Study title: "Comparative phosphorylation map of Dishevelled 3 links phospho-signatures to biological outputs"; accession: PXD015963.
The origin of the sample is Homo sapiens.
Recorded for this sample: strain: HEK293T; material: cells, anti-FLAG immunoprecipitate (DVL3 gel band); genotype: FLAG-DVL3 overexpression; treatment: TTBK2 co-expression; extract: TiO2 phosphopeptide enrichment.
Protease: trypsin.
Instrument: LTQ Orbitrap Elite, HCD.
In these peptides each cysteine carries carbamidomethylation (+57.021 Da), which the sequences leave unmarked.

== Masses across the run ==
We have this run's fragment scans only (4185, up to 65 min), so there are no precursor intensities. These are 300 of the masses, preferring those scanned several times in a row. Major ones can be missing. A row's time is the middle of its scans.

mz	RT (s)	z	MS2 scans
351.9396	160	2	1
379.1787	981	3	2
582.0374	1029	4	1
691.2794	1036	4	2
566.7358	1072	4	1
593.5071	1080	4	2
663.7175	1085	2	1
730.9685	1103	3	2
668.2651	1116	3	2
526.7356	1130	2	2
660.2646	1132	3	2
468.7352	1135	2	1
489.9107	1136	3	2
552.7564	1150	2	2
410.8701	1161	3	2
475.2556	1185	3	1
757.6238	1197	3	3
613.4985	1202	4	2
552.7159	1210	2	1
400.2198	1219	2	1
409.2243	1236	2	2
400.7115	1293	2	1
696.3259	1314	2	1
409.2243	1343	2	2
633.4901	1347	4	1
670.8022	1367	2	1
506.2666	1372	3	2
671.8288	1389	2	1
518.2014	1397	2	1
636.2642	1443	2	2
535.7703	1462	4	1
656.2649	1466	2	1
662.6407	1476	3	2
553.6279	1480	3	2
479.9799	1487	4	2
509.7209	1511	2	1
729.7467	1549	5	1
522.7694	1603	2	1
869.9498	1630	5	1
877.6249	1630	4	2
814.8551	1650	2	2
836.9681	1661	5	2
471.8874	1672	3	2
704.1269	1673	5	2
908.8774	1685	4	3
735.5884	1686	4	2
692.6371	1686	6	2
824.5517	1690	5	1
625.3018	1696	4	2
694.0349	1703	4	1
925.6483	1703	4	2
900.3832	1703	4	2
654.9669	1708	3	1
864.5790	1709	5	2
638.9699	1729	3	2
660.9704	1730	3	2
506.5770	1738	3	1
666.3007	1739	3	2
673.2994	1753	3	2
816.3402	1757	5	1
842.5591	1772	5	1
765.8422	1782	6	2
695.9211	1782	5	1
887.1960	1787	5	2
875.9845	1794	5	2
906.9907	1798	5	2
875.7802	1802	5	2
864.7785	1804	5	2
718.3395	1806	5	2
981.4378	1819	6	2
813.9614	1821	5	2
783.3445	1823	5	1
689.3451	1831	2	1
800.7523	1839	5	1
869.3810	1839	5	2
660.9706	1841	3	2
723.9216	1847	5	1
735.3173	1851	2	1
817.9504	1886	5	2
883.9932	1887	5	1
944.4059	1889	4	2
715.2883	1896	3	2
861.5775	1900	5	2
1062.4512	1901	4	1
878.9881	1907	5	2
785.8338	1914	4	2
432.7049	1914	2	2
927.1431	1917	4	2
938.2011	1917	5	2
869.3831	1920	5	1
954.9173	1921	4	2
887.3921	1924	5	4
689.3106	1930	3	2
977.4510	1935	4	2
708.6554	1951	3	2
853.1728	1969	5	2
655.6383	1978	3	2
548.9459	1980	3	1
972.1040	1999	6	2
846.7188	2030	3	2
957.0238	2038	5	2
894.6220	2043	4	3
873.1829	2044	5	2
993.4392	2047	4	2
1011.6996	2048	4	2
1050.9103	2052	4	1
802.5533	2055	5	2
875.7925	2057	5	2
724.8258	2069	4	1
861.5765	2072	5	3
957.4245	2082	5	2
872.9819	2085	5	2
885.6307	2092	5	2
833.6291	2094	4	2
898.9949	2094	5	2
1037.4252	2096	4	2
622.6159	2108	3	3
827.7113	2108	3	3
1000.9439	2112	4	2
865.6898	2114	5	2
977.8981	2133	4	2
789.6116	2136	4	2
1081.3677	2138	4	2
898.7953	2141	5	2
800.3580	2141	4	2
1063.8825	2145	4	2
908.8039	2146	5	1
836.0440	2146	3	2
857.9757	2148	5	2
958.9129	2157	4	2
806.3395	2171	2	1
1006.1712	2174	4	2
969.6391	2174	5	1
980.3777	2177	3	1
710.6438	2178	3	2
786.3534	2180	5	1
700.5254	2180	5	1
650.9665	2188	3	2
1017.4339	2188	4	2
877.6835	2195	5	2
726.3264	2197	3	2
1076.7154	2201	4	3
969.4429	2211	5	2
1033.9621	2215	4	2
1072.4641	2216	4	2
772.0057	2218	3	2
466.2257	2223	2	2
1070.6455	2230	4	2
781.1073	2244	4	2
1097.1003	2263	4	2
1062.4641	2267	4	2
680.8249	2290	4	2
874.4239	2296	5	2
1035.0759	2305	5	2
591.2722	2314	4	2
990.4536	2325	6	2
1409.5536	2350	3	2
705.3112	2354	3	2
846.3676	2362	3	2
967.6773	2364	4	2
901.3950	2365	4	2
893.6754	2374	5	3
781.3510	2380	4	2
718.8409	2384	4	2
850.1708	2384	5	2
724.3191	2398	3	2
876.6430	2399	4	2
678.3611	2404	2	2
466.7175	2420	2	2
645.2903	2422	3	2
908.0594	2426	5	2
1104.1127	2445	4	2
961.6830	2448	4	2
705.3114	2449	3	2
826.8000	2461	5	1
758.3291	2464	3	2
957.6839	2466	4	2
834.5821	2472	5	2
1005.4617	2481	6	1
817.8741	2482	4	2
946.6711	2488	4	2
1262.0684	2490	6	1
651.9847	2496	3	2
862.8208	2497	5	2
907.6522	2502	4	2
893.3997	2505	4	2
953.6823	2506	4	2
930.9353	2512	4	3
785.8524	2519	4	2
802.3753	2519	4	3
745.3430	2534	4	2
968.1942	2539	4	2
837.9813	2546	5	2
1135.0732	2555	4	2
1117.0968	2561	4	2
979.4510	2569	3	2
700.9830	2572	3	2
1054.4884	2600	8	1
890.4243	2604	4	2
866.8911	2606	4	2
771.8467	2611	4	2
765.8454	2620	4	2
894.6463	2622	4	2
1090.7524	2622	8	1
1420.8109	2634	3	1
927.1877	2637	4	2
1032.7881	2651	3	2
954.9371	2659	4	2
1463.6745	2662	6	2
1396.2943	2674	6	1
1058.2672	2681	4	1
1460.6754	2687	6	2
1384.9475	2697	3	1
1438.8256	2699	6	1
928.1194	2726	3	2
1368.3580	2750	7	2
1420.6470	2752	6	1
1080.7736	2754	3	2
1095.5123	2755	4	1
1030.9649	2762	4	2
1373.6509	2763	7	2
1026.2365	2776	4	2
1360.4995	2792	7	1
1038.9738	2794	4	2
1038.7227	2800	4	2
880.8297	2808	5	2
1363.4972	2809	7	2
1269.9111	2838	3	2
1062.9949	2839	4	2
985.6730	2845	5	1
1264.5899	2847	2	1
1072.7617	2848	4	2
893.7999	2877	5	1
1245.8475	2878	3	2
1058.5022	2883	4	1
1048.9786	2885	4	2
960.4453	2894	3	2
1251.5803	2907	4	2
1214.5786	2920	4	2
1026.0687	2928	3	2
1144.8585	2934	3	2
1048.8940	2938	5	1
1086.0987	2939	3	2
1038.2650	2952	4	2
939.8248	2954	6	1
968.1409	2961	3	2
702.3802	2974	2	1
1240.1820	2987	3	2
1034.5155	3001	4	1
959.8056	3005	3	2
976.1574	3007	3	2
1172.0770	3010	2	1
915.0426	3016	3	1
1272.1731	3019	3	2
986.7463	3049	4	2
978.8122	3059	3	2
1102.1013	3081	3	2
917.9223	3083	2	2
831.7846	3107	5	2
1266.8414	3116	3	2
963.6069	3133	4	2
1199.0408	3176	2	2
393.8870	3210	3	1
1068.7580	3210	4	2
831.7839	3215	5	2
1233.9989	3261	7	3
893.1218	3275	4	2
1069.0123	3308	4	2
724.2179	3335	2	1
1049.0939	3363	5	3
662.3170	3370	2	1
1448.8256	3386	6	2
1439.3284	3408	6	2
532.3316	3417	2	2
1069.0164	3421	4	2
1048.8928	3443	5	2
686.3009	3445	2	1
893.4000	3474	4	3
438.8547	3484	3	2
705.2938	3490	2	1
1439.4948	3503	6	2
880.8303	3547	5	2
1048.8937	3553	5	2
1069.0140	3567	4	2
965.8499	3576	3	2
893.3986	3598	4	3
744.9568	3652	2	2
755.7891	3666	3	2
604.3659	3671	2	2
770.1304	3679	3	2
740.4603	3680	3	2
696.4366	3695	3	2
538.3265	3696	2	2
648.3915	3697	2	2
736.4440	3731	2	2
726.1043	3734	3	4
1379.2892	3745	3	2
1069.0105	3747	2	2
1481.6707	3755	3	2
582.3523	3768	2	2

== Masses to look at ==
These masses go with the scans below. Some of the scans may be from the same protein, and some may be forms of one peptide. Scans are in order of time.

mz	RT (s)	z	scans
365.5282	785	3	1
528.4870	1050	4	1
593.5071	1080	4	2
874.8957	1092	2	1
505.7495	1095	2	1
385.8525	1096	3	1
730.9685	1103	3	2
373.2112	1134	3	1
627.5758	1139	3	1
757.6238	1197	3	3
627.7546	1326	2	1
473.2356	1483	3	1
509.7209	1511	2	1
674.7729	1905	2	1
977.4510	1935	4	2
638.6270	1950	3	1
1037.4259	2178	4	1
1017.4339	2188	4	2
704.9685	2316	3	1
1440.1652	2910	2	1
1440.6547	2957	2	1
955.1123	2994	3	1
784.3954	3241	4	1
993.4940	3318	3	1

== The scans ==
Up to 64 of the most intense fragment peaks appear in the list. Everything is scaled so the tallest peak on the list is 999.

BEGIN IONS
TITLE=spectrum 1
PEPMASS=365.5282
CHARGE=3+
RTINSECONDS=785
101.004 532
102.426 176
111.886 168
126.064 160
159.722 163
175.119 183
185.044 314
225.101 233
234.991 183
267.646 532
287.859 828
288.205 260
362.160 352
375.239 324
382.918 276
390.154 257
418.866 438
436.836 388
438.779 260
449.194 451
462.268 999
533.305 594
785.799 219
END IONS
Possible identities:
1) SHHSLASSLR | secure, 99%
From: Segment polarity protein dishevelled homolog DVL-3 (DVL3, Q92997)
Annotation: 175.119 y1 | 288.205 y2 | 375.239 y3 | 462.268 y4 | 533.305 y5 | 225.101 b2 | 362.160 b3 | 449.194 b4

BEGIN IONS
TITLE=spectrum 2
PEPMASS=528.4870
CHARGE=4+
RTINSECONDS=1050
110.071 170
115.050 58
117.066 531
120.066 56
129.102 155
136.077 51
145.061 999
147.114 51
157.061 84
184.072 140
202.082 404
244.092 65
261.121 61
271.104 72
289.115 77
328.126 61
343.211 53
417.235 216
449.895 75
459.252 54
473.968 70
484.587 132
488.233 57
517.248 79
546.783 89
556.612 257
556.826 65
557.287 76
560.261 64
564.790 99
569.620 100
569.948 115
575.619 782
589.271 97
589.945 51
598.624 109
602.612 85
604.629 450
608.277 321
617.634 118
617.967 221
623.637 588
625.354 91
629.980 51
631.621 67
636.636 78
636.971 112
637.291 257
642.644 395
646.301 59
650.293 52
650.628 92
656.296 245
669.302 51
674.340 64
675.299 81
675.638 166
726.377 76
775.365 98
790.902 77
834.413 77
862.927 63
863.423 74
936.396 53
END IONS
Possible identities:
1) SGGSGSESDHT(ph)TRSSLRGPR | outside chance, 30%
2) SGGSGSESDHTTRS(ph)SLRGPR | outside chance, 30%
3) SGGSGSESDHTT(ph)RSSLRGPR | outside chance, 20%
4) SGGSGSESDHTTRSS(ph)LRGPR | outside chance, 15%
The peaks do not settle the modification site.
From: Segment polarity protein dishevelled homolog DVL-3 (DVL3, Q92997)
Annotation, assuming the first: 343.211 y6^2 | 674.340 y11^2 | 449.895 y11^3 | 488.233 y12^3 | 775.365 y13^2 | 517.248 y13^3 | 560.261 y14^3 | 589.271 y15^3 | 608.277 y16^3 | 637.291 y17^3 | 656.296 y18^3 | 675.299 y19^3 | 145.061 b2 | 202.082 b3 | 289.115 b4 | 556.826 y10-98^2 | 625.354 y11-98^2 | 726.377 y13-98^2 | 790.902 y14-98^2 | 834.413 y15-98^2 | 862.927 y16-98^2 | 184.072 b3-18 | 271.104 b4-18 | 328.126 b5-18 | 117.066 a2 | 261.121 a4 | 115.050 GG internal | 110.071 Imm-H | 675.638 y19^3+i | 863.423 y16-98^2+i

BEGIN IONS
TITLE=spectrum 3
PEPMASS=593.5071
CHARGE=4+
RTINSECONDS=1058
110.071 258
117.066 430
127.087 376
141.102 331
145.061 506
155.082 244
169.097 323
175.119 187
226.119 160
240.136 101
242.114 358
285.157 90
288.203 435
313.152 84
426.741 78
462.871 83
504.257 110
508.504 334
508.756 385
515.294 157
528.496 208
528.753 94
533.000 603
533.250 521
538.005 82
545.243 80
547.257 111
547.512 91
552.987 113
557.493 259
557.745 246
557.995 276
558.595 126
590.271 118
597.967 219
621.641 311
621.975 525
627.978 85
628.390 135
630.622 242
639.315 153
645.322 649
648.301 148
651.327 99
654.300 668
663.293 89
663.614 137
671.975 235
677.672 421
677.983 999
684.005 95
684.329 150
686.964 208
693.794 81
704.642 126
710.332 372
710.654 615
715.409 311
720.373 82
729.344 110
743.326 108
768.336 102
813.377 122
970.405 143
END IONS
Possible identities:
1) SGPAASEHS(ph)HRSHHSLASS(ph)LR | outside chance, 25%
2) SGPAAS(ph)EHSHRSHHSLASS(ph)LR | outside chance, 25%
3) SGPAASEHSHRS(ph)HHSLASS(ph)LR | outside chance, 20%
4) SGPAASEHS(ph)HRSHHSLAS(ph)SLR | outside chance, 10%
5) something unlisted | outside chance, 20%
The peaks do not settle the modification site.
From: Segment polarity protein dishevelled homolog DVL-3 (DVL3, Q92997), if the peptide is right
Annotation, assuming the first: 175.119 y1 | 288.203 y2 | 813.377 y7 | 663.293 y16^3 | 686.964 y17^3 | 557.493 y19^4 | 145.061 b2 | 242.114 b3 | 313.152 b4 | 515.294 y5-98 | 715.409 y7-98 | 426.741 y8-98^2 | 117.066 a2 | 285.157 a4 | 226.119 GPA internal | 240.136 PAA internal | 110.071 Imm-H | 557.745 y19^4+i | 557.995 y19^4+2i

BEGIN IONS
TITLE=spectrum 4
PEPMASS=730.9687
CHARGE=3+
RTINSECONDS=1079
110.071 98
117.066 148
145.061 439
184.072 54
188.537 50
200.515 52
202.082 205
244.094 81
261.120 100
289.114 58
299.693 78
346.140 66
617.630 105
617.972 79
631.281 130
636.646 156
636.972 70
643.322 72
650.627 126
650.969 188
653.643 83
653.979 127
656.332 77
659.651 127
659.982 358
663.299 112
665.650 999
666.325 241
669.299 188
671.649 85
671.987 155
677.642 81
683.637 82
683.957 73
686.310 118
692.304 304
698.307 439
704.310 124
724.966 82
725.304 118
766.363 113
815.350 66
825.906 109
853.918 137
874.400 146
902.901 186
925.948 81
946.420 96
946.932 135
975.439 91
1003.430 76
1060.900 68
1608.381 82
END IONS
Possible identities:
1) SGGSGSES(ph)DHTTRSS(ph)LRGPR | outside chance, 20%
2) SGGSGSES(ph)DHTTRS(ph)SLRGPR | outside chance, 10%
3) SGGSGSESDHTTRS(ph)S(ph)LRGPR | outside chance, 10%
4) SGGSGSES(ph)DHT(ph)TRSSLRGPR | outside chance, 10%
5) something unlisted | uncertain, 50%
The peaks do not settle the modification site.
From: Segment polarity protein dishevelled homolog DVL-3 (DVL3, Q92997), if the peptide is right
Annotation, assuming the first: 299.693 y5^2 | 815.350 y13^2 | 145.061 b2 | 202.082 b3 | 289.114 b4 | 346.140 b5 | 766.363 y13-98^2 | 874.400 y15-98^2 | 902.901 y16-98^2 | 946.420 y17-98^2 | 184.072 b3-18 | 117.066 a2 | 261.120 a4 | 698.307 precursor-98^3 | 724.966 precursor-18^3 | 110.071 Imm-H | 725.304 precursor-18^3+i

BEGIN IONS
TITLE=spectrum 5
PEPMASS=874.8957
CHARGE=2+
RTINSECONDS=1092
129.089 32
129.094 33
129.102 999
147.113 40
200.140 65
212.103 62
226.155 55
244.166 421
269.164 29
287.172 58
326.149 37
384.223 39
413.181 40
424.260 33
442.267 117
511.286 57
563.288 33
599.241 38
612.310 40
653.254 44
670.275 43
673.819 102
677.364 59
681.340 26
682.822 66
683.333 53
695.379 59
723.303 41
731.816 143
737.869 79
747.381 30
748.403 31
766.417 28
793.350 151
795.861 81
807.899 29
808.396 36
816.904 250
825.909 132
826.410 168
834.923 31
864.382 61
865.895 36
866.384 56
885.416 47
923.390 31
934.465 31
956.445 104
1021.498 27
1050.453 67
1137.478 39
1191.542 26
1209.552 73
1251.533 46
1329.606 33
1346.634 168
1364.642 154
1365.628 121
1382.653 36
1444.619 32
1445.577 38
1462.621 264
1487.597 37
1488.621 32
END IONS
Possible identities:
1) SAKPNNSGEAPSS(ph)PTPK | probable, 95%
From: DNA ligase 3 (LIG3, P49916)
Annotation: 147.113 y1 | 244.166 y2 | 442.267 y4 | 793.350 y7 | 864.382 y8 | 1050.453 y10 | 1137.478 y11 | 1251.533 y12 | 1462.621 y14 | 731.816 y14^2 | 795.861 y15^2 | 287.172 b3 | 384.223 b4 | 612.310 b6 | 956.445 b10 | 129.102 y1-18 | 226.155 y2-18 | 424.260 y4-18 | 511.286 y5-98 | 695.379 y7-98 | 766.417 y8-98 | 1364.642 y14-98 | 1444.619 y14-18 | 682.822 y14-98^2 | 723.303 y14-17^2 | 269.164 b3-18 | 1209.552 b13-98 | 825.909 precursor-98^2 | 865.895 precursor-18^2 | 866.384 precursor-17^2 | 200.140 AK internal | 212.103 PN internal | 326.149 PNN internal | 413.181 PNNS internal | 599.241 PNNSGE internal | 826.410 precursor-98^2+i

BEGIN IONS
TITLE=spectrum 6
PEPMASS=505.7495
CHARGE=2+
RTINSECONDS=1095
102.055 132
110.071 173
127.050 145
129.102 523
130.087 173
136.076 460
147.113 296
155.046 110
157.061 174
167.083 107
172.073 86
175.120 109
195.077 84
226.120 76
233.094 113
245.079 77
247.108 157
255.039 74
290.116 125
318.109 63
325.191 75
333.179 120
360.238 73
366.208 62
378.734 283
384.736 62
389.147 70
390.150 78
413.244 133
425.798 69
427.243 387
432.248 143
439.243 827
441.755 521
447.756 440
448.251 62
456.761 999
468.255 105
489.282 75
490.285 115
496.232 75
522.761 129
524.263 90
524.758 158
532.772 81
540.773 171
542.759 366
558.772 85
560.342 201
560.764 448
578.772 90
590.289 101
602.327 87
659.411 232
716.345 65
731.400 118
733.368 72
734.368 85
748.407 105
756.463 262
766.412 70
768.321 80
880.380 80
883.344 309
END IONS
Possible identities:
1) SS(ph)PVKVGEK | probable, 90%
2) S(ph)SPVKVGEK | outside chance, 10%
The peaks do not settle the modification site.
From: DNA ligase 3 (LIG3, P49916)
Annotation, assuming the first: 147.113 y1 | 333.179 y3 | 432.248 y4 | 560.342 y5 | 659.411 y6 | 756.463 y7 | 378.734 y7^2 | 255.039 b2 | 129.102 y1-18 | 130.087 y1-17 | 413.244 y8-98^2 | 157.061 b2-98 | 766.412 b8-98 | 456.761 precursor-98^2 | 102.055 Imm-E

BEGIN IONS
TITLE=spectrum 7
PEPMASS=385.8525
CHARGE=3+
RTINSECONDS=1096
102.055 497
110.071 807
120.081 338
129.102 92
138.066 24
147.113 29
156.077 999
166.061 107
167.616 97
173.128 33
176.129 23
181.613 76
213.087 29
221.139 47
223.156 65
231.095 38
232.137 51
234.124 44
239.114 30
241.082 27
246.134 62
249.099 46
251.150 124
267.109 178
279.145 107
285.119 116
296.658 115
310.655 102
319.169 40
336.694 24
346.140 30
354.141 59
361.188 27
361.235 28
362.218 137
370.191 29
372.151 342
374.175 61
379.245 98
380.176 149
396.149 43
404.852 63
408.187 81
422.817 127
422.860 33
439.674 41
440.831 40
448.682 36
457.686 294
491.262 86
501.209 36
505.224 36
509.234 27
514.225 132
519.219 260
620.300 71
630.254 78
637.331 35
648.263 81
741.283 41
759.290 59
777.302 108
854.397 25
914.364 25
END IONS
Possible identities:
1) KIHEEFSEH | secure, 99%
From: Exosome complex exonuclease RRP44 (DIS3, Q9Y2L1)
Annotation: 156.077 y1 | 285.119 y2 | 372.151 y3 | 519.219 y4 | 648.263 y5 | 777.302 y6 | 914.364 y7 | 457.686 y7^2 | 514.225 y8^2 | 379.245 b3 | 637.331 b5 | 319.169 b5^2 | 138.066 y1-18 | 267.109 y2-18 | 354.141 y3-18 | 501.209 y4-18 | 630.254 y5-18 | 759.290 y6-18 | 448.682 y7-18^2 | 505.224 y8-18^2 | 361.235 b3-18 | 362.218 b3-17 | 181.613 b3-17^2 | 491.262 b4-17 | 246.134 b4-17^2 | 620.300 b5-17 | 310.655 b5-17^2 | 854.397 b7-17 | 380.176 precursor-17^3 | 223.156 IH-28 internal | 251.150 IH internal | 396.149 HEE internal | 509.234 IHEE internal | 102.055 Imm-E | 110.071 Imm-H | 120.081 Imm-F

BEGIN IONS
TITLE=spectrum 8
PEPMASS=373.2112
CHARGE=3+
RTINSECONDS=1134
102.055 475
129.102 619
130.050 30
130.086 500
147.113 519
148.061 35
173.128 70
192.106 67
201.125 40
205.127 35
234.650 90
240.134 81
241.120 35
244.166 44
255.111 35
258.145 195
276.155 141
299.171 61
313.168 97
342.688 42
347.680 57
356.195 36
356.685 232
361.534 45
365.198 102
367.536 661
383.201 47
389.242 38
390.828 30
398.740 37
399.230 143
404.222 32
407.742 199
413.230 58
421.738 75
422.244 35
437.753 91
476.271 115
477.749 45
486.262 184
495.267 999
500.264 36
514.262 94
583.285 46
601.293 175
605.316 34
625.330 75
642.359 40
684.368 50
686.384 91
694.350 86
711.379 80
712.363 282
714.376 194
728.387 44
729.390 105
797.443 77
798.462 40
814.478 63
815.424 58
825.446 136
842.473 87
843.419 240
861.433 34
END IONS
Possible identities:
1) KDRIESLEK | secure, 99%
From: Cell division cycle 5-like protein (CDC5L, Q99459)
Annotation: 147.113 y1 | 276.155 y2 | 389.242 y3 | 476.271 y4 | 605.316 y5 | 437.753 y7^2 | 495.267 y8^2 | 642.359 b5 | 729.390 b6 | 365.198 b6^2 | 842.473 b7 | 421.738 b7^2 | 486.262 b8^2 | 129.102 y1-18 | 130.086 y1-17 | 258.145 y2-18 | 383.201 b3-17 | 192.106 b3-17^2 | 625.330 b5-17 | 313.168 b5-17^2 | 711.379 b6-18 | 712.363 b6-17 | 356.195 b6-18^2 | 356.685 b6-17^2 | 825.446 b7-17 | 413.230 b7-17^2 | 477.749 b8-17^2 | 814.478 a7 | 367.536 precursor-17^3 | 173.128 SL-28 internal | 201.125 SL internal | 514.262 DRIE internal | 102.055 Imm-E

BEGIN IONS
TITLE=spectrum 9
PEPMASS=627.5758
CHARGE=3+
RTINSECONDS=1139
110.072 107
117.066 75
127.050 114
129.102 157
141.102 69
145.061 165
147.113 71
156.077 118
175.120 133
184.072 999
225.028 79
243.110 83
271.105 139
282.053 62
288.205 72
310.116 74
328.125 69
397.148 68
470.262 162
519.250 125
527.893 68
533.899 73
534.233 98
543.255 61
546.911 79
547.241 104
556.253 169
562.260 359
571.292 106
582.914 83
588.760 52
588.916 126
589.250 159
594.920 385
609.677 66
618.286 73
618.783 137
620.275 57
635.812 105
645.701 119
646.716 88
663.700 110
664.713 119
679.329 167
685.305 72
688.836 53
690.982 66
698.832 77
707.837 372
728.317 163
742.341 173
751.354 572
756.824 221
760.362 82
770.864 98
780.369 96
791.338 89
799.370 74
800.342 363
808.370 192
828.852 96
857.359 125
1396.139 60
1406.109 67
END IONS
Possible identities:
1) S(ph)GGSGSESDHTTRSS(ph)LR | outside chance, 35%
2) S(ph)GGSGSESDHTTRS(ph)SLR | outside chance, 25%
3) S(ph)GGSGSESDHTT(ph)RSSLR | outside chance, 20%
4) S(ph)GGSGSESDHT(ph)TRSSLR | outside chance, 15%
The peaks do not settle the modification site.
From: Segment polarity protein dishevelled homolog DVL-3 (DVL3, Q92997)
Annotation, assuming the first: 175.120 y1 | 288.205 y2 | 799.370 y6 | 519.250 y8^2 | 620.275 y10^2 | 728.317 y12^2 | 756.824 y13^2 | 800.342 y14^2 | 533.899 y14^3 | 828.852 y15^2 | 857.359 y16^2 | 225.028 b2 | 282.053 b3 | 470.262 y8-98^2 | 571.292 y10-98^2 | 635.812 y11-98^2 | 679.329 y12-98^2 | 707.837 y13-98^2 | 751.354 y14-98^2 | 791.338 y14-18^2 | 808.370 y16-98^2 | 127.050 b2-98 | 184.072 b3-98 | 271.105 b4-98 | 328.125 b5-98 | 594.920 precursor-98^3 | 117.066 GS-28 internal | 145.061 GS internal | 110.072 Imm-H | 534.233 y14^3+i

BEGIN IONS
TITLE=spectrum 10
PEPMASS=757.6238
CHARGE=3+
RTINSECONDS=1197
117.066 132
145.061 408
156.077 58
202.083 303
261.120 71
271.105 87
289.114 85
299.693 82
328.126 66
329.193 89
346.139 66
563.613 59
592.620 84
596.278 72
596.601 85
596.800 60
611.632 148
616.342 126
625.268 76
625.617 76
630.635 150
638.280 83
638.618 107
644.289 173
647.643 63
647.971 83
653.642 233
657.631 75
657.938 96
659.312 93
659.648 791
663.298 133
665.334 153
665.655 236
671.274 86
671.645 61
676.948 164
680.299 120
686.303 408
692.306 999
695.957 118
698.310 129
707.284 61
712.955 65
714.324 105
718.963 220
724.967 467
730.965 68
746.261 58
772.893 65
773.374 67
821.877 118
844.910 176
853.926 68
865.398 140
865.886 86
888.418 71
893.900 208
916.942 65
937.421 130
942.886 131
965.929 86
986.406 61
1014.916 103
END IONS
Possible identities:
1) SGGSGSES(ph)DHTTRS(ph)S(ph)LRGPR | outside chance, 15%
2) SGGSGSES(ph)DHTT(ph)RSS(ph)LRGPR | outside chance, 10%
3) SGGSGSES(ph)DHT(ph)TRSS(ph)LRGPR | outside chance, 10%
4) SGGSGSES(ph)DHTT(ph)RS(ph)SLRGPR | outside chance, 10%
5) something unlisted | uncertain, 55%
The peaks do not settle the modification site.
From: Segment polarity protein dishevelled homolog DVL-3 (DVL3, Q92997), if the peptide is right
Annotation, assuming the first: 329.193 y3 | 299.693 y5^2 | 714.324 y11^2 | 145.061 b2 | 202.083 b3 | 289.114 b4 | 346.139 b5 | 596.800 y10-98^2 | 665.334 y11-98^2 | 942.886 y16-98^2 | 986.406 y17-98^2 | 1014.916 y18-98^2 | 271.105 b4-18 | 328.126 b5-18 | 746.261 b9-98 | 117.066 a2 | 261.120 a4 | 724.967 precursor-98^3

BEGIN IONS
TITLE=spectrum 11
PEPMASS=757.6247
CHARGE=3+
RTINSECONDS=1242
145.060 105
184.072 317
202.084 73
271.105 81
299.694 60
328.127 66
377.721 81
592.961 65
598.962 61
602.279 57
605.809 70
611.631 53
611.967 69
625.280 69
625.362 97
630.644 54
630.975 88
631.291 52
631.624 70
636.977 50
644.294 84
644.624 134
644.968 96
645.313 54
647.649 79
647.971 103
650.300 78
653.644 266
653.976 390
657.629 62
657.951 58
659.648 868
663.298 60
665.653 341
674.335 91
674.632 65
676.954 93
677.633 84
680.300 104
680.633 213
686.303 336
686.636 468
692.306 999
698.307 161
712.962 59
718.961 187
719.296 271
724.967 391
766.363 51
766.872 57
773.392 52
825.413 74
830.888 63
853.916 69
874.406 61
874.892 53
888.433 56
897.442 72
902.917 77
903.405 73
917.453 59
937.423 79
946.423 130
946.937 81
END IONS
Possible identities:
1) S(ph)GGSGSES(ph)DHTTRSS(ph)LRGPR | outside chance, 25%
2) S(ph)GGSGSES(ph)DHTTRS(ph)SLRGPR | outside chance, 15%
3) SGGS(ph)GSES(ph)DHTTRSS(ph)LRGPR | outside chance, 15%
4) SGGS(ph)GSES(ph)DHTTRS(ph)SLRGPR | outside chance, 10%
5) something unlisted | outside chance, 35%
The peaks do not settle the modification site.
From: Segment polarity protein dishevelled homolog DVL-3 (DVL3, Q92997), if the peptide is right
Annotation, assuming the first: 299.694 y5^2 | 605.809 y10^2 | 674.335 y11^2 | 377.721 y7-98^2 | 766.363 y13-98^2 | 830.888 y14-98^2 | 874.406 y15-98^2 | 902.917 y16-98^2 | 946.423 y17-98^2 | 184.072 b3-98 | 271.105 b4-98 | 328.127 b5-98 | 724.967 precursor-98^3

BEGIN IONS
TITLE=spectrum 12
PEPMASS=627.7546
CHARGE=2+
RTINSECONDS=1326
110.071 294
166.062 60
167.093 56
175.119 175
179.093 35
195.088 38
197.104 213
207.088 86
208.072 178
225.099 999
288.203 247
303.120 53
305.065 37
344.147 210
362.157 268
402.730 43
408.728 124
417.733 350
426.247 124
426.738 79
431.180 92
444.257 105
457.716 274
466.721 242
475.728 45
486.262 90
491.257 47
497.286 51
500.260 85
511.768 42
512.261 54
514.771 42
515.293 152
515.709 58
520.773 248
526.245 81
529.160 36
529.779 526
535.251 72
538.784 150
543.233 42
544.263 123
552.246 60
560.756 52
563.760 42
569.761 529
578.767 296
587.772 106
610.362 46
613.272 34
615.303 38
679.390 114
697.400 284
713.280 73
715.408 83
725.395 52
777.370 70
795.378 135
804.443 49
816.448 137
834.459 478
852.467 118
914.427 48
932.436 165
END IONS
Against scan 1, the neutral mass is about 159.93 Da heavier. The peaks in common include that scan's b2, b3, y1 and y2.
Possible identities:
1) SHHS(ph)LASS(ph)LR | favoured, 70%
2) SHHS(ph)LAS(ph)SLR | outside chance, 25%
The peaks do not settle the modification site.
From: Segment polarity protein dishevelled homolog DVL-3 (DVL3, Q92997)
Annotation, assuming the first: 175.119 y1 | 288.203 y2 | 613.272 y5 | 515.709 y8^2 | 225.099 b2 | 362.157 b3 | 529.160 b4 | 713.280 b6 | 444.257 y4-98 | 515.293 y5-98 | 795.378 y7-98 | 932.436 y8-98 | 466.721 y8-98^2 | 535.251 y9-98^2 | 207.088 b2-18 | 344.147 b3-18 | 431.180 b4-98 | 544.263 b5-98 | 615.303 b6-98 | 197.104 a2 | 578.767 precursor-98^2 | 305.065 HS(ph) internal | 110.071 Imm-H

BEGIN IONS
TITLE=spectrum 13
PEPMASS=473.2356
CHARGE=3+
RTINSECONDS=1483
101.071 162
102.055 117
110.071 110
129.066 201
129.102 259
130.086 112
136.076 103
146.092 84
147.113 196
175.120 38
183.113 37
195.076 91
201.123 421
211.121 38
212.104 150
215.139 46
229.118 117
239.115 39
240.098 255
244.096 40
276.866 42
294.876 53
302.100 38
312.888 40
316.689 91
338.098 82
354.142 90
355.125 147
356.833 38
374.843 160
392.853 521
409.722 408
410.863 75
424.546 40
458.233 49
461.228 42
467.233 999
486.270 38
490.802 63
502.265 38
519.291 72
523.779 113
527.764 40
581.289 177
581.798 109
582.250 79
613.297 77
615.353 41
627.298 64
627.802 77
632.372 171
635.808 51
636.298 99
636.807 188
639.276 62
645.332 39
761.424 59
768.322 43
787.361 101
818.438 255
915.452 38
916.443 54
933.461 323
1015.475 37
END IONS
Possible identities:
1) QQDLDGELRSEK | secure, 99%
From: Cell division cycle 5-like protein (CDC5L, Q99459)
Annotation: 147.113 y1 | 519.291 y4 | 632.372 y5 | 316.689 y5^2 | 761.424 y6 | 818.438 y7 | 409.722 y7^2 | 933.461 y8 | 467.233 y8^2 | 523.779 y9^2 | 581.289 y10^2 | 645.332 y11^2 | 636.298 b11^2 | 129.102 y1-18 | 130.086 y1-17 | 502.265 y4-17 | 615.353 y5-17 | 915.452 y8-18 | 916.443 y8-17 | 458.233 y8-18^2 | 636.807 y11-17^2 | 239.115 b2-18 | 240.098 b2-17 | 354.142 b3-18 | 355.125 b3-17 | 582.250 b5-18 | 639.276 b6-18 | 768.322 b7-18 | 627.298 b11-18^2 | 101.071 a1 | 201.123 DL-28 internal | 229.118 DL internal | 302.100 DGE internal | 486.270 ELRS internal | 102.055 Imm-E | 627.802 b11-18^2+i

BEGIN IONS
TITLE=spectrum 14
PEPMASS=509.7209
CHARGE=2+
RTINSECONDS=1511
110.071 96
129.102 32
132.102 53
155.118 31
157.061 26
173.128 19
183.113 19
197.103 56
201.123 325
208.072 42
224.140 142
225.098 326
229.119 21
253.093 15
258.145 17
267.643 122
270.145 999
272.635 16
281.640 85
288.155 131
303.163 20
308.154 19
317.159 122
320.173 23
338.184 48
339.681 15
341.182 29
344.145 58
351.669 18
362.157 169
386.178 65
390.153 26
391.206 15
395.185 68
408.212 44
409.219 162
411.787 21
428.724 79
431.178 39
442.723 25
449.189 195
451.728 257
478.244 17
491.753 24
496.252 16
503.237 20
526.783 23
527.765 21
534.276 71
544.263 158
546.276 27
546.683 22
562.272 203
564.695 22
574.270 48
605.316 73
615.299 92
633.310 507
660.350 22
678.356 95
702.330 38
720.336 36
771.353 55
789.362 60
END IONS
Against scan 1, this peptide measures about 76.14 Da lighter. The peaks in common include that scan's b2, b3 and b4.
Possible identities:
1) SHHSLASS(ph)L | favoured, 70%
2) SHHSLAS(ph)SL | outside chance, 25%
The peaks do not settle the modification site.
From: Segment polarity protein dishevelled homolog DVL-3 (DVL3, Q92997)
Annotation, assuming the first: 132.102 y1 | 225.098 b2 | 362.157 b3 | 449.189 b4 | 562.272 b5 | 281.640 b5^2 | 633.310 b6 | 317.159 b6^2 | 720.336 b7 | 201.123 y2-98 | 288.155 y3-98 | 344.145 b3-18 | 431.178 b4-18 | 544.263 b5-18 | 272.635 b5-18^2 | 615.299 b6-18 | 308.154 b6-18^2 | 702.330 b7-18 | 351.669 b7-18^2 | 789.362 b8-98 | 395.185 b8-98^2 | 197.103 a2 | 534.276 a5 | 605.316 a6 | 320.173 HSL-18 internal | 338.184 HSL internal | 409.219 HSLA internal | 110.071 Imm-H

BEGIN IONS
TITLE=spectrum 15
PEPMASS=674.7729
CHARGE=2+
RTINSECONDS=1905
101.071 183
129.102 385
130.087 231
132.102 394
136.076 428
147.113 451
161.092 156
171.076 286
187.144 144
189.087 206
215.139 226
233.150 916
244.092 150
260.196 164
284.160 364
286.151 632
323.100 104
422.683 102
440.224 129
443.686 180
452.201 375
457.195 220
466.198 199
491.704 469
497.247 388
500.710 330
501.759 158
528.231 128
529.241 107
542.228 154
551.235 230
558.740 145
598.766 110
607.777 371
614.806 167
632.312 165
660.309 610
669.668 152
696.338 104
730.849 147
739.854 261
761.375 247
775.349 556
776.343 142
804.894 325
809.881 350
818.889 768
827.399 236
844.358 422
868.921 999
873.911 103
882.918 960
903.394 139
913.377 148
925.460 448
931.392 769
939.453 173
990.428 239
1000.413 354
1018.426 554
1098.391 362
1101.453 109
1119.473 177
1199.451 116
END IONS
Possible identities:
1) REPGGYDS(ph)SSTL | probable, 95%
From: Segment polarity protein dishevelled homolog DVL-3 (DVL3, Q92997)
Annotation: 132.102 y1 | 233.150 y2 | 286.151 b2 | 440.224 b4 | 497.247 b5 | 660.309 b6 | 215.139 y2-18 | 844.358 b8-98 | 422.683 b8-98^2 | 931.392 b9-98 | 466.198 b9-98^2 | 1018.426 b10-98 | 1098.391 b10-18 | 1119.473 b11-98 | 632.312 a6 | 136.076 Imm-Y

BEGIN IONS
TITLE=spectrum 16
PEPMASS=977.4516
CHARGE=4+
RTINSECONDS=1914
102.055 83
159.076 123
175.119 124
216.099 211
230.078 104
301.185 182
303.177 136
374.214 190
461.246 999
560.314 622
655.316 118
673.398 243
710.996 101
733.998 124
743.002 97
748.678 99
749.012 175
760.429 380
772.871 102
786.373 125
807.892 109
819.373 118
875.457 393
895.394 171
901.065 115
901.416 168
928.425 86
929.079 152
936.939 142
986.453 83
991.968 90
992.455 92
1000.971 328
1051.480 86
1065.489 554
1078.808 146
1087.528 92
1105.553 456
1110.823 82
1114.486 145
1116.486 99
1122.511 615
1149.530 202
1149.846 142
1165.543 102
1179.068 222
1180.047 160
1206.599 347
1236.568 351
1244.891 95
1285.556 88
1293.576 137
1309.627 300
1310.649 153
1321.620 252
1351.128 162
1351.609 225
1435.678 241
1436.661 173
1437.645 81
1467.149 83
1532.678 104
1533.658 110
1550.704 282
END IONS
Possible identities:
1) TGGIGDSRPPSFHPHAGGGSQENLDNDTETDSLVSAQR | secure, 99%
From: Segment polarity protein dishevelled homolog DVL-3 (DVL3, Q92997)
Annotation: 175.119 y1 | 303.177 y2 | 374.214 y3 | 461.246 y4 | 560.314 y5 | 673.398 y6 | 760.429 y7 | 875.457 y8 | 1105.553 y10 | 1206.599 y11 | 1321.620 y12 | 1435.678 y13 | 1550.704 y14 | 159.076 b2 | 216.099 b3 | 1309.627 b13 | 655.316 b13^2 | 807.892 b16^2 | 936.939 b20^2 | 1000.971 b21^2 | 1065.489 b22^2 | 1122.511 b23^2 | 748.678 b23^3 | 786.373 b24^3 | 1236.568 b25^2 | 1293.576 b26^2 | 901.065 b27^3 | 1078.808 b32^3 | 1116.486 b33^3 | 1149.530 b34^3 | 1244.891 b37^3 | 1087.528 y10-18 | 1532.678 y14-18 | 1533.658 y14-17 | 928.425 b20-17^2 | 991.968 b21-18^2 | 992.455 b21-17^2 | 230.078 DN internal | 102.055 Imm-E | 749.012 b23^3+i

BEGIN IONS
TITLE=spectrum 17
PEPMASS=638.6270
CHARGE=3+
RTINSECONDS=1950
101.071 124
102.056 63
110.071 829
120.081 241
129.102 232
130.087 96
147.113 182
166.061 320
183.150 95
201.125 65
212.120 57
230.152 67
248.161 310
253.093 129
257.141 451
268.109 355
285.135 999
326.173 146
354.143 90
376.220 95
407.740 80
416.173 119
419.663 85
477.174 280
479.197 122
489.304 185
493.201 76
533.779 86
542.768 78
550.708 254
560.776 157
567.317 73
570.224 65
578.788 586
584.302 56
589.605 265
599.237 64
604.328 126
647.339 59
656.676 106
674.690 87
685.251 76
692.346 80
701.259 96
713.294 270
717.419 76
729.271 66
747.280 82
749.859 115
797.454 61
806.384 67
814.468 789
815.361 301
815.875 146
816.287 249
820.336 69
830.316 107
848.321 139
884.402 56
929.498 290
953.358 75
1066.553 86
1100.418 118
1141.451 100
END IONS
Possible identities:
1) FHMDSETHDPIDLQTK | secure, 99%
From: Exosome complex exonuclease RRP44 (DIS3, Q9Y2L1)
Annotation: 147.113 y1 | 248.161 y2 | 376.220 y3 | 489.304 y4 | 604.328 y5 | 717.419 y6 | 814.468 y7 | 407.740 y7^2 | 929.498 y8 | 1066.553 y9 | 533.779 y9^2 | 584.302 y10^2 | 692.346 y12^2 | 749.859 y13^2 | 815.361 y14^2 | 589.605 y15^3 | 285.135 b2 | 416.173 b3 | 747.280 b6 | 848.321 b7 | 493.201 b8^2 | 1100.418 b9 | 550.708 b9^2 | 599.237 b10^2 | 713.294 b12^2 | 884.402 b15^2 | 129.102 y1-18 | 130.087 y1-17 | 230.152 y2-18 | 797.454 y7-17 | 806.384 y14-18^2 | 729.271 b6-18 | 830.316 b7-18 | 257.141 a2 | 820.336 a7 | 253.093 HD internal | 326.173 DPI internal | 354.143 THD internal | 567.317 PIDLQ internal | 101.071 Imm-Q | 102.056 Imm-E | 110.071 Imm-H | 120.081 Imm-F

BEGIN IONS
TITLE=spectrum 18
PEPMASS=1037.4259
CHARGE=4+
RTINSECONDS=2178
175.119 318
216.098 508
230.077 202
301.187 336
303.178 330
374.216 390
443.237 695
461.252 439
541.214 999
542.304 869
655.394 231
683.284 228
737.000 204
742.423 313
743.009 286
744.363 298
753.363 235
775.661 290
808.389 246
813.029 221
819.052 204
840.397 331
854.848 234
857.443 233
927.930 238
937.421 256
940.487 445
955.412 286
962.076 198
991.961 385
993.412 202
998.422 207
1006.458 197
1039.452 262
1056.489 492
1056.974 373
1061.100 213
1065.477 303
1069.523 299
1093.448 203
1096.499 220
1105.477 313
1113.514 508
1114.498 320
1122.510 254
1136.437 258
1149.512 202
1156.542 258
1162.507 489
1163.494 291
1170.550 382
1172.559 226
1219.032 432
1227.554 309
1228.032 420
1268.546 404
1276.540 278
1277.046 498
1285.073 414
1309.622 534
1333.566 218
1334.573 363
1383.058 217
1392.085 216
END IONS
Relative to scan 16, the neutral mass is about 239.90 Da heavier. Shared peaks include that scan's b3, b13, y1, y2 and y3.
Possible identities:
1) TGGIGDSRPPSFHPHAGGGS(ph)QENLDNDTET(ph)DSLVS(ph)AQR | favoured, 80%
2) something unlisted | outside chance, 20%
From: Segment polarity protein dishevelled homolog DVL-3 (DVL3, Q92997), if the peptide is right
Annotation: 175.119 y1 | 303.178 y2 | 374.216 y3 | 541.214 y4 | 753.363 y6 | 840.397 y7 | 955.412 y8 | 1136.437 y9 | 216.098 b3 | 744.363 b8 | 1172.559 b12 | 1309.622 b13 | 1105.477 b22^2 | 1162.507 b23^2 | 1219.032 b24^2 | 813.029 b24^3 | 1276.540 b25^2 | 1333.566 b26^2 | 443.237 y4-98 | 542.304 y5-98 | 655.394 y6-98 | 742.423 y7-98 | 857.443 y8-98 | 937.421 y8-18 | 1268.546 y11-98 | 927.930 b20-98^2 | 991.961 b21-98^2 | 1056.489 b22-98^2 | 1113.514 b23-98^2 | 1227.554 b25-98^2 | 230.077 DN internal | 1277.046 b25^2+i

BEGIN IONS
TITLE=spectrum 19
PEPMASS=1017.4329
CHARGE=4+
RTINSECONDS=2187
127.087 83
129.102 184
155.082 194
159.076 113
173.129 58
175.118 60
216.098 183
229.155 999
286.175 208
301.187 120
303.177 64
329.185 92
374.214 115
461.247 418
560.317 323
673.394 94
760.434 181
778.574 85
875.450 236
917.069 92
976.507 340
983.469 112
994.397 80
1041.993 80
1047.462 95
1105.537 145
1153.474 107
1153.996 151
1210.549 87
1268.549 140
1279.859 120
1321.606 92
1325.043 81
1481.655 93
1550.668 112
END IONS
Possible identities:
1) TGGIGDS(ph)RPPSFHPHAGGGS(ph)QENLDNDTETDSLVSAQR | outside chance, 25%
2) TGGIGDS(ph)RPPS(ph)FHPHAGGGSQENLDNDTETDSLVSAQR | outside chance, 25%
3) TGGIGDSRPPS(ph)FHPHAGGGS(ph)QENLDNDTETDSLVSAQR | outside chance, 25%
4) something unlisted | outside chance, 25%
The peaks do not settle the modification site.
From: Segment polarity protein dishevelled homolog DVL-3 (DVL3, Q92997), if the peptide is right
Annotation, assuming the first: 175.118 y1 | 303.177 y2 | 374.214 y3 | 461.247 y4 | 560.317 y5 | 673.394 y6 | 760.434 y7 | 875.450 y8 | 976.507 y9 | 1105.537 y10 | 1321.606 y12 | 1550.668 y14 | 1481.655 y27^2 | 159.076 b2 | 216.098 b3 | 329.185 b4 | 1153.474 b23-98^2 | 301.187 a4

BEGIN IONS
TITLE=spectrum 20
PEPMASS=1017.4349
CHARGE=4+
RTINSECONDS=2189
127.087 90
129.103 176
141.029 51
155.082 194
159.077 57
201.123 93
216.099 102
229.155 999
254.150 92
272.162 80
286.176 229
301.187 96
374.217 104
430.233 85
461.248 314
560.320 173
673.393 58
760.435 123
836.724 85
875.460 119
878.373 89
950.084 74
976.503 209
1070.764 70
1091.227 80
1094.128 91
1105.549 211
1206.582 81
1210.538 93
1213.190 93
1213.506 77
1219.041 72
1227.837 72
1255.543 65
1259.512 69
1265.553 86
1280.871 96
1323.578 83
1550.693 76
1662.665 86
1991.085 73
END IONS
Possible identities:
1) TGGIGDS(ph)RPPSFHPHAGGGS(ph)QENLDNDTETDSLVSAQR | outside chance, 30%
2) TGGIGDS(ph)RPPS(ph)FHPHAGGGSQENLDNDTETDSLVSAQR | outside chance, 25%
3) TGGIGDSRPPS(ph)FHPHAGGGS(ph)QENLDNDTETDSLVSAQR | outside chance, 25%
4) something unlisted | outside chance, 20%
The peaks do not settle the modification site.
From: Segment polarity protein dishevelled homolog DVL-3 (DVL3, Q92997)
Annotation, assuming the first: 374.217 y3 | 461.248 y4 | 560.320 y5 | 673.393 y6 | 760.435 y7 | 875.460 y8 | 976.503 y9 | 1105.549 y10 | 1206.582 y11 | 1550.693 y14 | 1227.837 y33^3 | 159.077 b2 | 216.099 b3 | 1255.543 b36^3 | 1213.506 y23-18^2

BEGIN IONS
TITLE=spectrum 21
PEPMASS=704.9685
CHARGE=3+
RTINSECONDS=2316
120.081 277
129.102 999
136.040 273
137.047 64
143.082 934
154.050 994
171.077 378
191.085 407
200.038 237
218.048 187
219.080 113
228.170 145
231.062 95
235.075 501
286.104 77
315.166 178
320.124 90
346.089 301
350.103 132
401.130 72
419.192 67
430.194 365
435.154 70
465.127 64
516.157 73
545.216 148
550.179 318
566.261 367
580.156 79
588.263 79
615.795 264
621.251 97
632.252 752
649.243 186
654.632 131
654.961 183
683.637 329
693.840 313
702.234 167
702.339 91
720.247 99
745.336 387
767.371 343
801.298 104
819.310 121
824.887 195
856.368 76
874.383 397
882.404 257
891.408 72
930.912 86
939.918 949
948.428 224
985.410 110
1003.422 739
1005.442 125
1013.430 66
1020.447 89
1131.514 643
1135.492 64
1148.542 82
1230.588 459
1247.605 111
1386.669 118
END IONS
Possible identities: none found

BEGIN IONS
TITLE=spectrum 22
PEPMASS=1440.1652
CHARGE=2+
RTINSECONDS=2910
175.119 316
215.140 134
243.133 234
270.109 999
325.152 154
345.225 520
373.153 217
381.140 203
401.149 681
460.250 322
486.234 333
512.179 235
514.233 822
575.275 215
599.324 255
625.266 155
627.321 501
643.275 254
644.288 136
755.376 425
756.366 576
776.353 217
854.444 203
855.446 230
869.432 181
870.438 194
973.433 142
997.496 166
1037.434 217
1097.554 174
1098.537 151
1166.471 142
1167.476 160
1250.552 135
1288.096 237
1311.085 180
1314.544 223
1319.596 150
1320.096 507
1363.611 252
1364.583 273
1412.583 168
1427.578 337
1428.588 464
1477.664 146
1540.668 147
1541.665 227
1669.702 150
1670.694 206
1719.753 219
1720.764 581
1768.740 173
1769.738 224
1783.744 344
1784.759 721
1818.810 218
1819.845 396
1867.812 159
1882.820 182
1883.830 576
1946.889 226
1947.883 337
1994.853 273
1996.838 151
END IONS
Possible identities:
1) IEPGDMLLQVNEINFENM(ox)SNDDAVR | secure, 99%
From: Segment polarity protein dishevelled homolog DVL-3 (DVL3, Q92997)
Annotation: 175.119 y1 | 345.225 y3 | 460.250 y4 | 575.275 y5 | 776.353 y7 | 1037.434 y9 | 1166.471 y10 | 1427.578 y12 | 1540.668 y13 | 1669.702 y14 | 1783.744 y15 | 1882.820 y16 | 243.133 b2 | 643.275 b6 | 756.366 b7 | 869.432 b8 | 997.496 b9 | 973.433 y9-64 | 1719.753 y15-64 | 1818.810 y16-64 | 1946.889 y17-64 | 625.266 b6-18 | 215.140 a2 | 270.109 PGD internal | 401.149 PGDM internal | 514.233 PGDML internal | 870.438 b8+i | 1167.476 y10+i | 1428.588 y12+i | 1541.665 y13+i | 1670.694 y14+i | 1784.759 y15+i | 1947.883 y17-64+i

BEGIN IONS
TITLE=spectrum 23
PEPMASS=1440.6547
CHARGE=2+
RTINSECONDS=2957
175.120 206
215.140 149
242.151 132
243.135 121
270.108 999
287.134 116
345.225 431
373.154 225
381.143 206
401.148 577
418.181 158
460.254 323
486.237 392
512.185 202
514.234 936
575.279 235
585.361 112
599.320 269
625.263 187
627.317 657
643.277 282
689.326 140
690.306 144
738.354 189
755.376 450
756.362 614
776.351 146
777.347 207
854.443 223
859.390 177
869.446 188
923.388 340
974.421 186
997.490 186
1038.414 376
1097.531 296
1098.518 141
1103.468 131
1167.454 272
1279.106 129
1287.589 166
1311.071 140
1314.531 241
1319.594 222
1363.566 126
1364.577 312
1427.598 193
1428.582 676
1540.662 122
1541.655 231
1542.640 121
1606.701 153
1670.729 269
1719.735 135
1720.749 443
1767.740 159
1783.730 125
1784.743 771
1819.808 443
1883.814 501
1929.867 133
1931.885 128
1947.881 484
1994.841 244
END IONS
Relative to scan 22, the neutral mass is about 0.98 Da heavier. The peaks in common include that scan's b6, b7, b8, y1, y3, y4, y5 and y7. Moved by the same mass: that scan's y9 to 1038.414, y10 to 1167.454, y12 to 1428.582, y13 to 1541.655, y15 to 1784.743.
Possible identities:
1) IEPGDMLLQVNEINFEN(deam)M(ox)SNDDAVR | probable, 90%
2) IEPGDMLLQVNEINFENM(ox)SN(deam)DDAVR | outside chance, 5%
The peaks do not settle the modification site.
From: Segment polarity protein dishevelled homolog DVL-3 (DVL3, Q92997)
Annotation, assuming the first: 175.120 y1 | 345.225 y3 | 460.254 y4 | 575.279 y5 | 689.326 y6 | 776.351 y7 | 923.388 y8 | 1038.414 y9 | 1167.454 y10 | 1314.531 y11 | 1428.582 y12 | 1541.655 y13 | 1784.743 y15 | 1883.814 y16 | 1319.594 y23^2 | 243.135 b2 | 643.277 b6 | 756.362 b7 | 869.446 b8 | 859.390 y8-64 | 974.421 y9-64 | 1103.468 y10-64 | 1364.577 y12-64 | 1606.701 y14-64 | 1720.749 y15-64 | 1819.808 y16-64 | 1947.881 y17-64 | 1994.841 y17-17 | 1287.589 y23-64^2 | 1311.071 y23-17^2 | 625.263 b6-18 | 738.354 b7-18 | 215.140 a2 | 242.151 LQ internal | 270.108 PGD internal | 401.148 PGDM internal | 514.234 PGDML internal | 627.317 PGDMLL internal

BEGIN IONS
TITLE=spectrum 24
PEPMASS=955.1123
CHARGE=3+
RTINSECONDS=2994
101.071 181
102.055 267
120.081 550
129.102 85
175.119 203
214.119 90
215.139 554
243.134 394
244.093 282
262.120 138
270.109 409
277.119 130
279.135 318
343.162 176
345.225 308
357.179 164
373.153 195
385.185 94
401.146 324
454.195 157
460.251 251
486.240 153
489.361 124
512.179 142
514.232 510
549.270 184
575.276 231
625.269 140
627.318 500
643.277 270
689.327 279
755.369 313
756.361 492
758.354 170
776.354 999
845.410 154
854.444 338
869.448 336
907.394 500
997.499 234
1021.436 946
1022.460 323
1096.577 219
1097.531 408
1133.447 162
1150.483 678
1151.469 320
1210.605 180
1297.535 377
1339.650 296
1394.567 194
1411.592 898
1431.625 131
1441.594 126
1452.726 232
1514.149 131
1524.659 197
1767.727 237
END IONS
Against scan 22, this peptide measures about 16.00 Da lighter. Recurring here: that scan's b7, b8, b9, y1, y3, y4, y5 and y7. Moved by the same mass: that scan's y9 to 1021.436, y10 to 1150.483, y12 to 1411.592, y13 to 1524.659, y15 to 1767.727.
Possible identities:
1) IEPGDMLLQVNEINFENMSNDDAVR | secure, 99%
From: Segment polarity protein dishevelled homolog DVL-3 (DVL3, Q92997)
Annotation: 175.119 y1 | 345.225 y3 | 460.251 y4 | 575.276 y5 | 689.327 y6 | 776.354 y7 | 907.394 y8 | 454.195 y8^2 | 1021.436 y9 | 1150.483 y10 | 1297.535 y11 | 1411.592 y12 | 1524.659 y13 | 1767.727 y15 | 243.134 b2 | 643.277 b6 | 756.361 b7 | 869.448 b8 | 997.499 b9 | 1096.577 b10 | 1210.605 b11 | 1339.650 b12 | 1452.726 b13 | 279.135 y5-18^2 | 758.354 y7-18 | 1133.447 y10-17 | 1394.567 y12-17 | 625.269 b6-18 | 215.139 a2 | 214.119 VN internal | 244.093 NE internal | 262.120 NF internal | 270.109 PGD internal | 277.119 FE internal | 343.162 VNE internal | 357.179 NEI internal | 401.146 PGDM internal | 514.232 PGDML internal | 627.318 PGDMLL internal | 101.071 Imm-Q | 102.055 Imm-E | 120.081 Imm-F

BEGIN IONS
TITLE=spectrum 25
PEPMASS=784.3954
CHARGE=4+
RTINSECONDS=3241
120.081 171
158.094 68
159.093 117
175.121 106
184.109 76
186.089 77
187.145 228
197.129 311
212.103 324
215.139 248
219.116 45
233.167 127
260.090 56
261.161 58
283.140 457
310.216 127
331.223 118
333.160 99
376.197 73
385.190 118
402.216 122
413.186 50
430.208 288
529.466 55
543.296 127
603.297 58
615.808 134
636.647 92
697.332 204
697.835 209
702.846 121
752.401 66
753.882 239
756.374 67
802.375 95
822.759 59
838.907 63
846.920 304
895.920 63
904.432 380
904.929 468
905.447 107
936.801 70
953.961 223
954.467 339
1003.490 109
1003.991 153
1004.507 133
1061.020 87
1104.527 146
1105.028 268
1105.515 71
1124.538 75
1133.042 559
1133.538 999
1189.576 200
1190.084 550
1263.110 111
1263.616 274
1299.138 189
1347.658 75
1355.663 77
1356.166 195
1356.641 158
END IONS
Possible identities:
1) ITIPNAFIGSDVVDWLYHNVEGFTDRR | secure, 99%
From: Segment polarity protein dishevelled homolog DVL-3 (DVL3, Q92997)
Annotation: 175.121 y1 | 331.223 y2 | 376.197 y6^2 | 615.808 y10^2 | 697.332 y11^2 | 753.882 y12^2 | 846.920 y13^2 | 904.432 y14^2 | 603.297 y14^3 | 953.961 y15^2 | 1003.490 y16^2 | 1061.020 y17^2 | 1104.527 y18^2 | 1133.042 y19^2 | 1189.576 y20^2 | 1263.110 y21^2 | 1355.663 y23^2 | 215.139 b2 | 158.094 y1-17 | 895.920 y14-17^2 | 1124.538 y19-17^2 | 197.129 b2-18 | 310.216 b3-18 | 187.145 a2 | 260.090 GSD internal | 283.140 PNA internal | 430.208 PNAF internal | 543.296 PNAFI internal | 120.081 Imm-F | 159.093 Imm-W | 697.835 y11^2+i | 904.929 y14^2+i | 954.467 y15^2+i | 1003.991 y16^2+i | 1105.028 y18^2+i | 1133.538 y19^2+i | 1190.084 y20^2+i | 1263.616 y21^2+i | 1356.166 y23^2+i

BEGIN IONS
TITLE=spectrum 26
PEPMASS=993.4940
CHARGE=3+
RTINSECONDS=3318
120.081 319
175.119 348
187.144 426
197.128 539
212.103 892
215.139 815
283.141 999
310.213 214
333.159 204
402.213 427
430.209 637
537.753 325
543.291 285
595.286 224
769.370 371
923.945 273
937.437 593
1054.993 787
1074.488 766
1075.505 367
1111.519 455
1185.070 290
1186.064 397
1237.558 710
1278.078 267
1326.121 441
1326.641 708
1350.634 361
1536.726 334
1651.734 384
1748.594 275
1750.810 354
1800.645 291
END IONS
Against scan 25, the neutral mass is about 156.09 Da lighter. The peaks in common include that scan's b2 and y1. Moved by the same mass, divided by the ion's charge: that scan's y10^2 to 537.753 (y9^2 here), y19^2 to 1054.993 (y18^2 here), y20^2 to 1111.519 (y19^2 here), y21^2 to 1185.070 (y20^2 here).
Possible identities:
1) ITIPNAFIGSDVVDWLYHNVEGFTDR | secure, 99%
From: Segment polarity protein dishevelled homolog DVL-3 (DVL3, Q92997)
Annotation: 175.119 y1 | 595.286 y5 | 937.437 y8 | 1074.488 y9 | 537.753 y9^2 | 1237.558 y10 | 1350.634 y11 | 1536.726 y12 | 1651.734 y13 | 1750.810 y14 | 1054.993 y18^2 | 1111.519 y19^2 | 1185.070 y20^2 | 1326.121 y23^2 | 215.139 b2 | 197.128 b2-18 | 310.213 b3-18 | 187.144 a2 | 212.103 PN internal | 283.141 PNA internal | 430.209 PNAF internal | 543.291 PNAFI internal | 120.081 Imm-F

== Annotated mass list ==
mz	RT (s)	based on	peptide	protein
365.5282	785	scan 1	SHHSLASSLR	DVL3
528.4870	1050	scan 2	SGGSGSESDHT(ph)TRSSLRGPR (site uncertain)	DVL3
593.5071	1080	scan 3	SGPAASEHS(ph)HRSHHSLASS(ph)LR (only a guess)	DVL3, if the peptide is right
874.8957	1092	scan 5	SAKPNNSGEAPSS(ph)PTPK	LIG3
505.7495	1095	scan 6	SS(ph)PVKVGEK (site uncertain)	LIG3
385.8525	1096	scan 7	KIHEEFSEH	DIS3
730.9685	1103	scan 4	SGGSGSES(ph)DHTTRSS(ph)LRGPR (only a guess)	DVL3, if the peptide is right
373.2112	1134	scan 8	KDRIESLEK	CDC5L
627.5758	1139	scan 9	S(ph)GGSGSESDHTTRSS(ph)LR (site uncertain)	DVL3
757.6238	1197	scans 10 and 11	S(ph)GGSGSES(ph)DHTTRSS(ph)LRGPR (only a guess)	DVL3, if the peptide is right
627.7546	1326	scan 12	SHHS(ph)LASS(ph)LR (site uncertain)	DVL3
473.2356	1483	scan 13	QQDLDGELRSEK	CDC5L
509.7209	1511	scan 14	SHHSLASS(ph)L (site uncertain)	DVL3
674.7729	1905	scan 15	REPGGYDS(ph)SSTL	DVL3
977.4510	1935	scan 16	TGGIGDSRPPSFHPHAGGGSQENLDNDTETDSLVSAQR	DVL3
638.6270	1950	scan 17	FHMDSETHDPIDLQTK	DIS3
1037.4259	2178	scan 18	TGGIGDSRPPSFHPHAGGGS(ph)QENLDNDTET(ph)DSLVS(ph)AQR (uncertain)	DVL3, if the peptide is right
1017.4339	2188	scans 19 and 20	TGGIGDS(ph)RPPSFHPHAGGGS(ph)QENLDNDTETDSLVSAQR (site uncertain)	DVL3
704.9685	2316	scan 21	unassigned	-
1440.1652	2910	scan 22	IEPGDMLLQVNEINFENM(ox)SNDDAVR	DVL3
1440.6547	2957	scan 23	IEPGDMLLQVNEINFEN(deam)M(ox)SNDDAVR (site uncertain)	DVL3
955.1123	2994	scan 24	IEPGDMLLQVNEINFENMSNDDAVR	DVL3
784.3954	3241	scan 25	ITIPNAFIGSDVVDWLYHNVEGFTDRR	DVL3
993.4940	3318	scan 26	ITIPNAFIGSDVVDWLYHNVEGFTDR	DVL3

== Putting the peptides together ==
- Scans 1, 2, 9, 12, 14, 15, 16, 20, 22, 23, 24, 25 and 26: 9 peptides of Segment polarity protein dishevelled homolog DVL-3 (DVL3, Q92997). These scans cover residues 106-143, 168-179, 293-317, 436-462, 598-617 and 636-645 of its 716 residues. Scans 3, 4, 10, 11, 18 and 19 may belong here too.
- Scans 5 and 6: 2 peptides of DNA ligase 3 (LIG3, P49916). These scans cover residues 230-246 and 912-920 of its 1009 residues.
- Scans 7 and 17: 2 peptides of Exosome complex exonuclease RRP44 (DIS3, Q9Y2L1). These scans cover residues 639-654 and 677-685 of its 958 residues.
- Scans 8 and 13: 2 peptides of Cell division cycle 5-like protein (CDC5L, Q99459). These scans cover residues 244-255 and 686-694 of its 802 residues.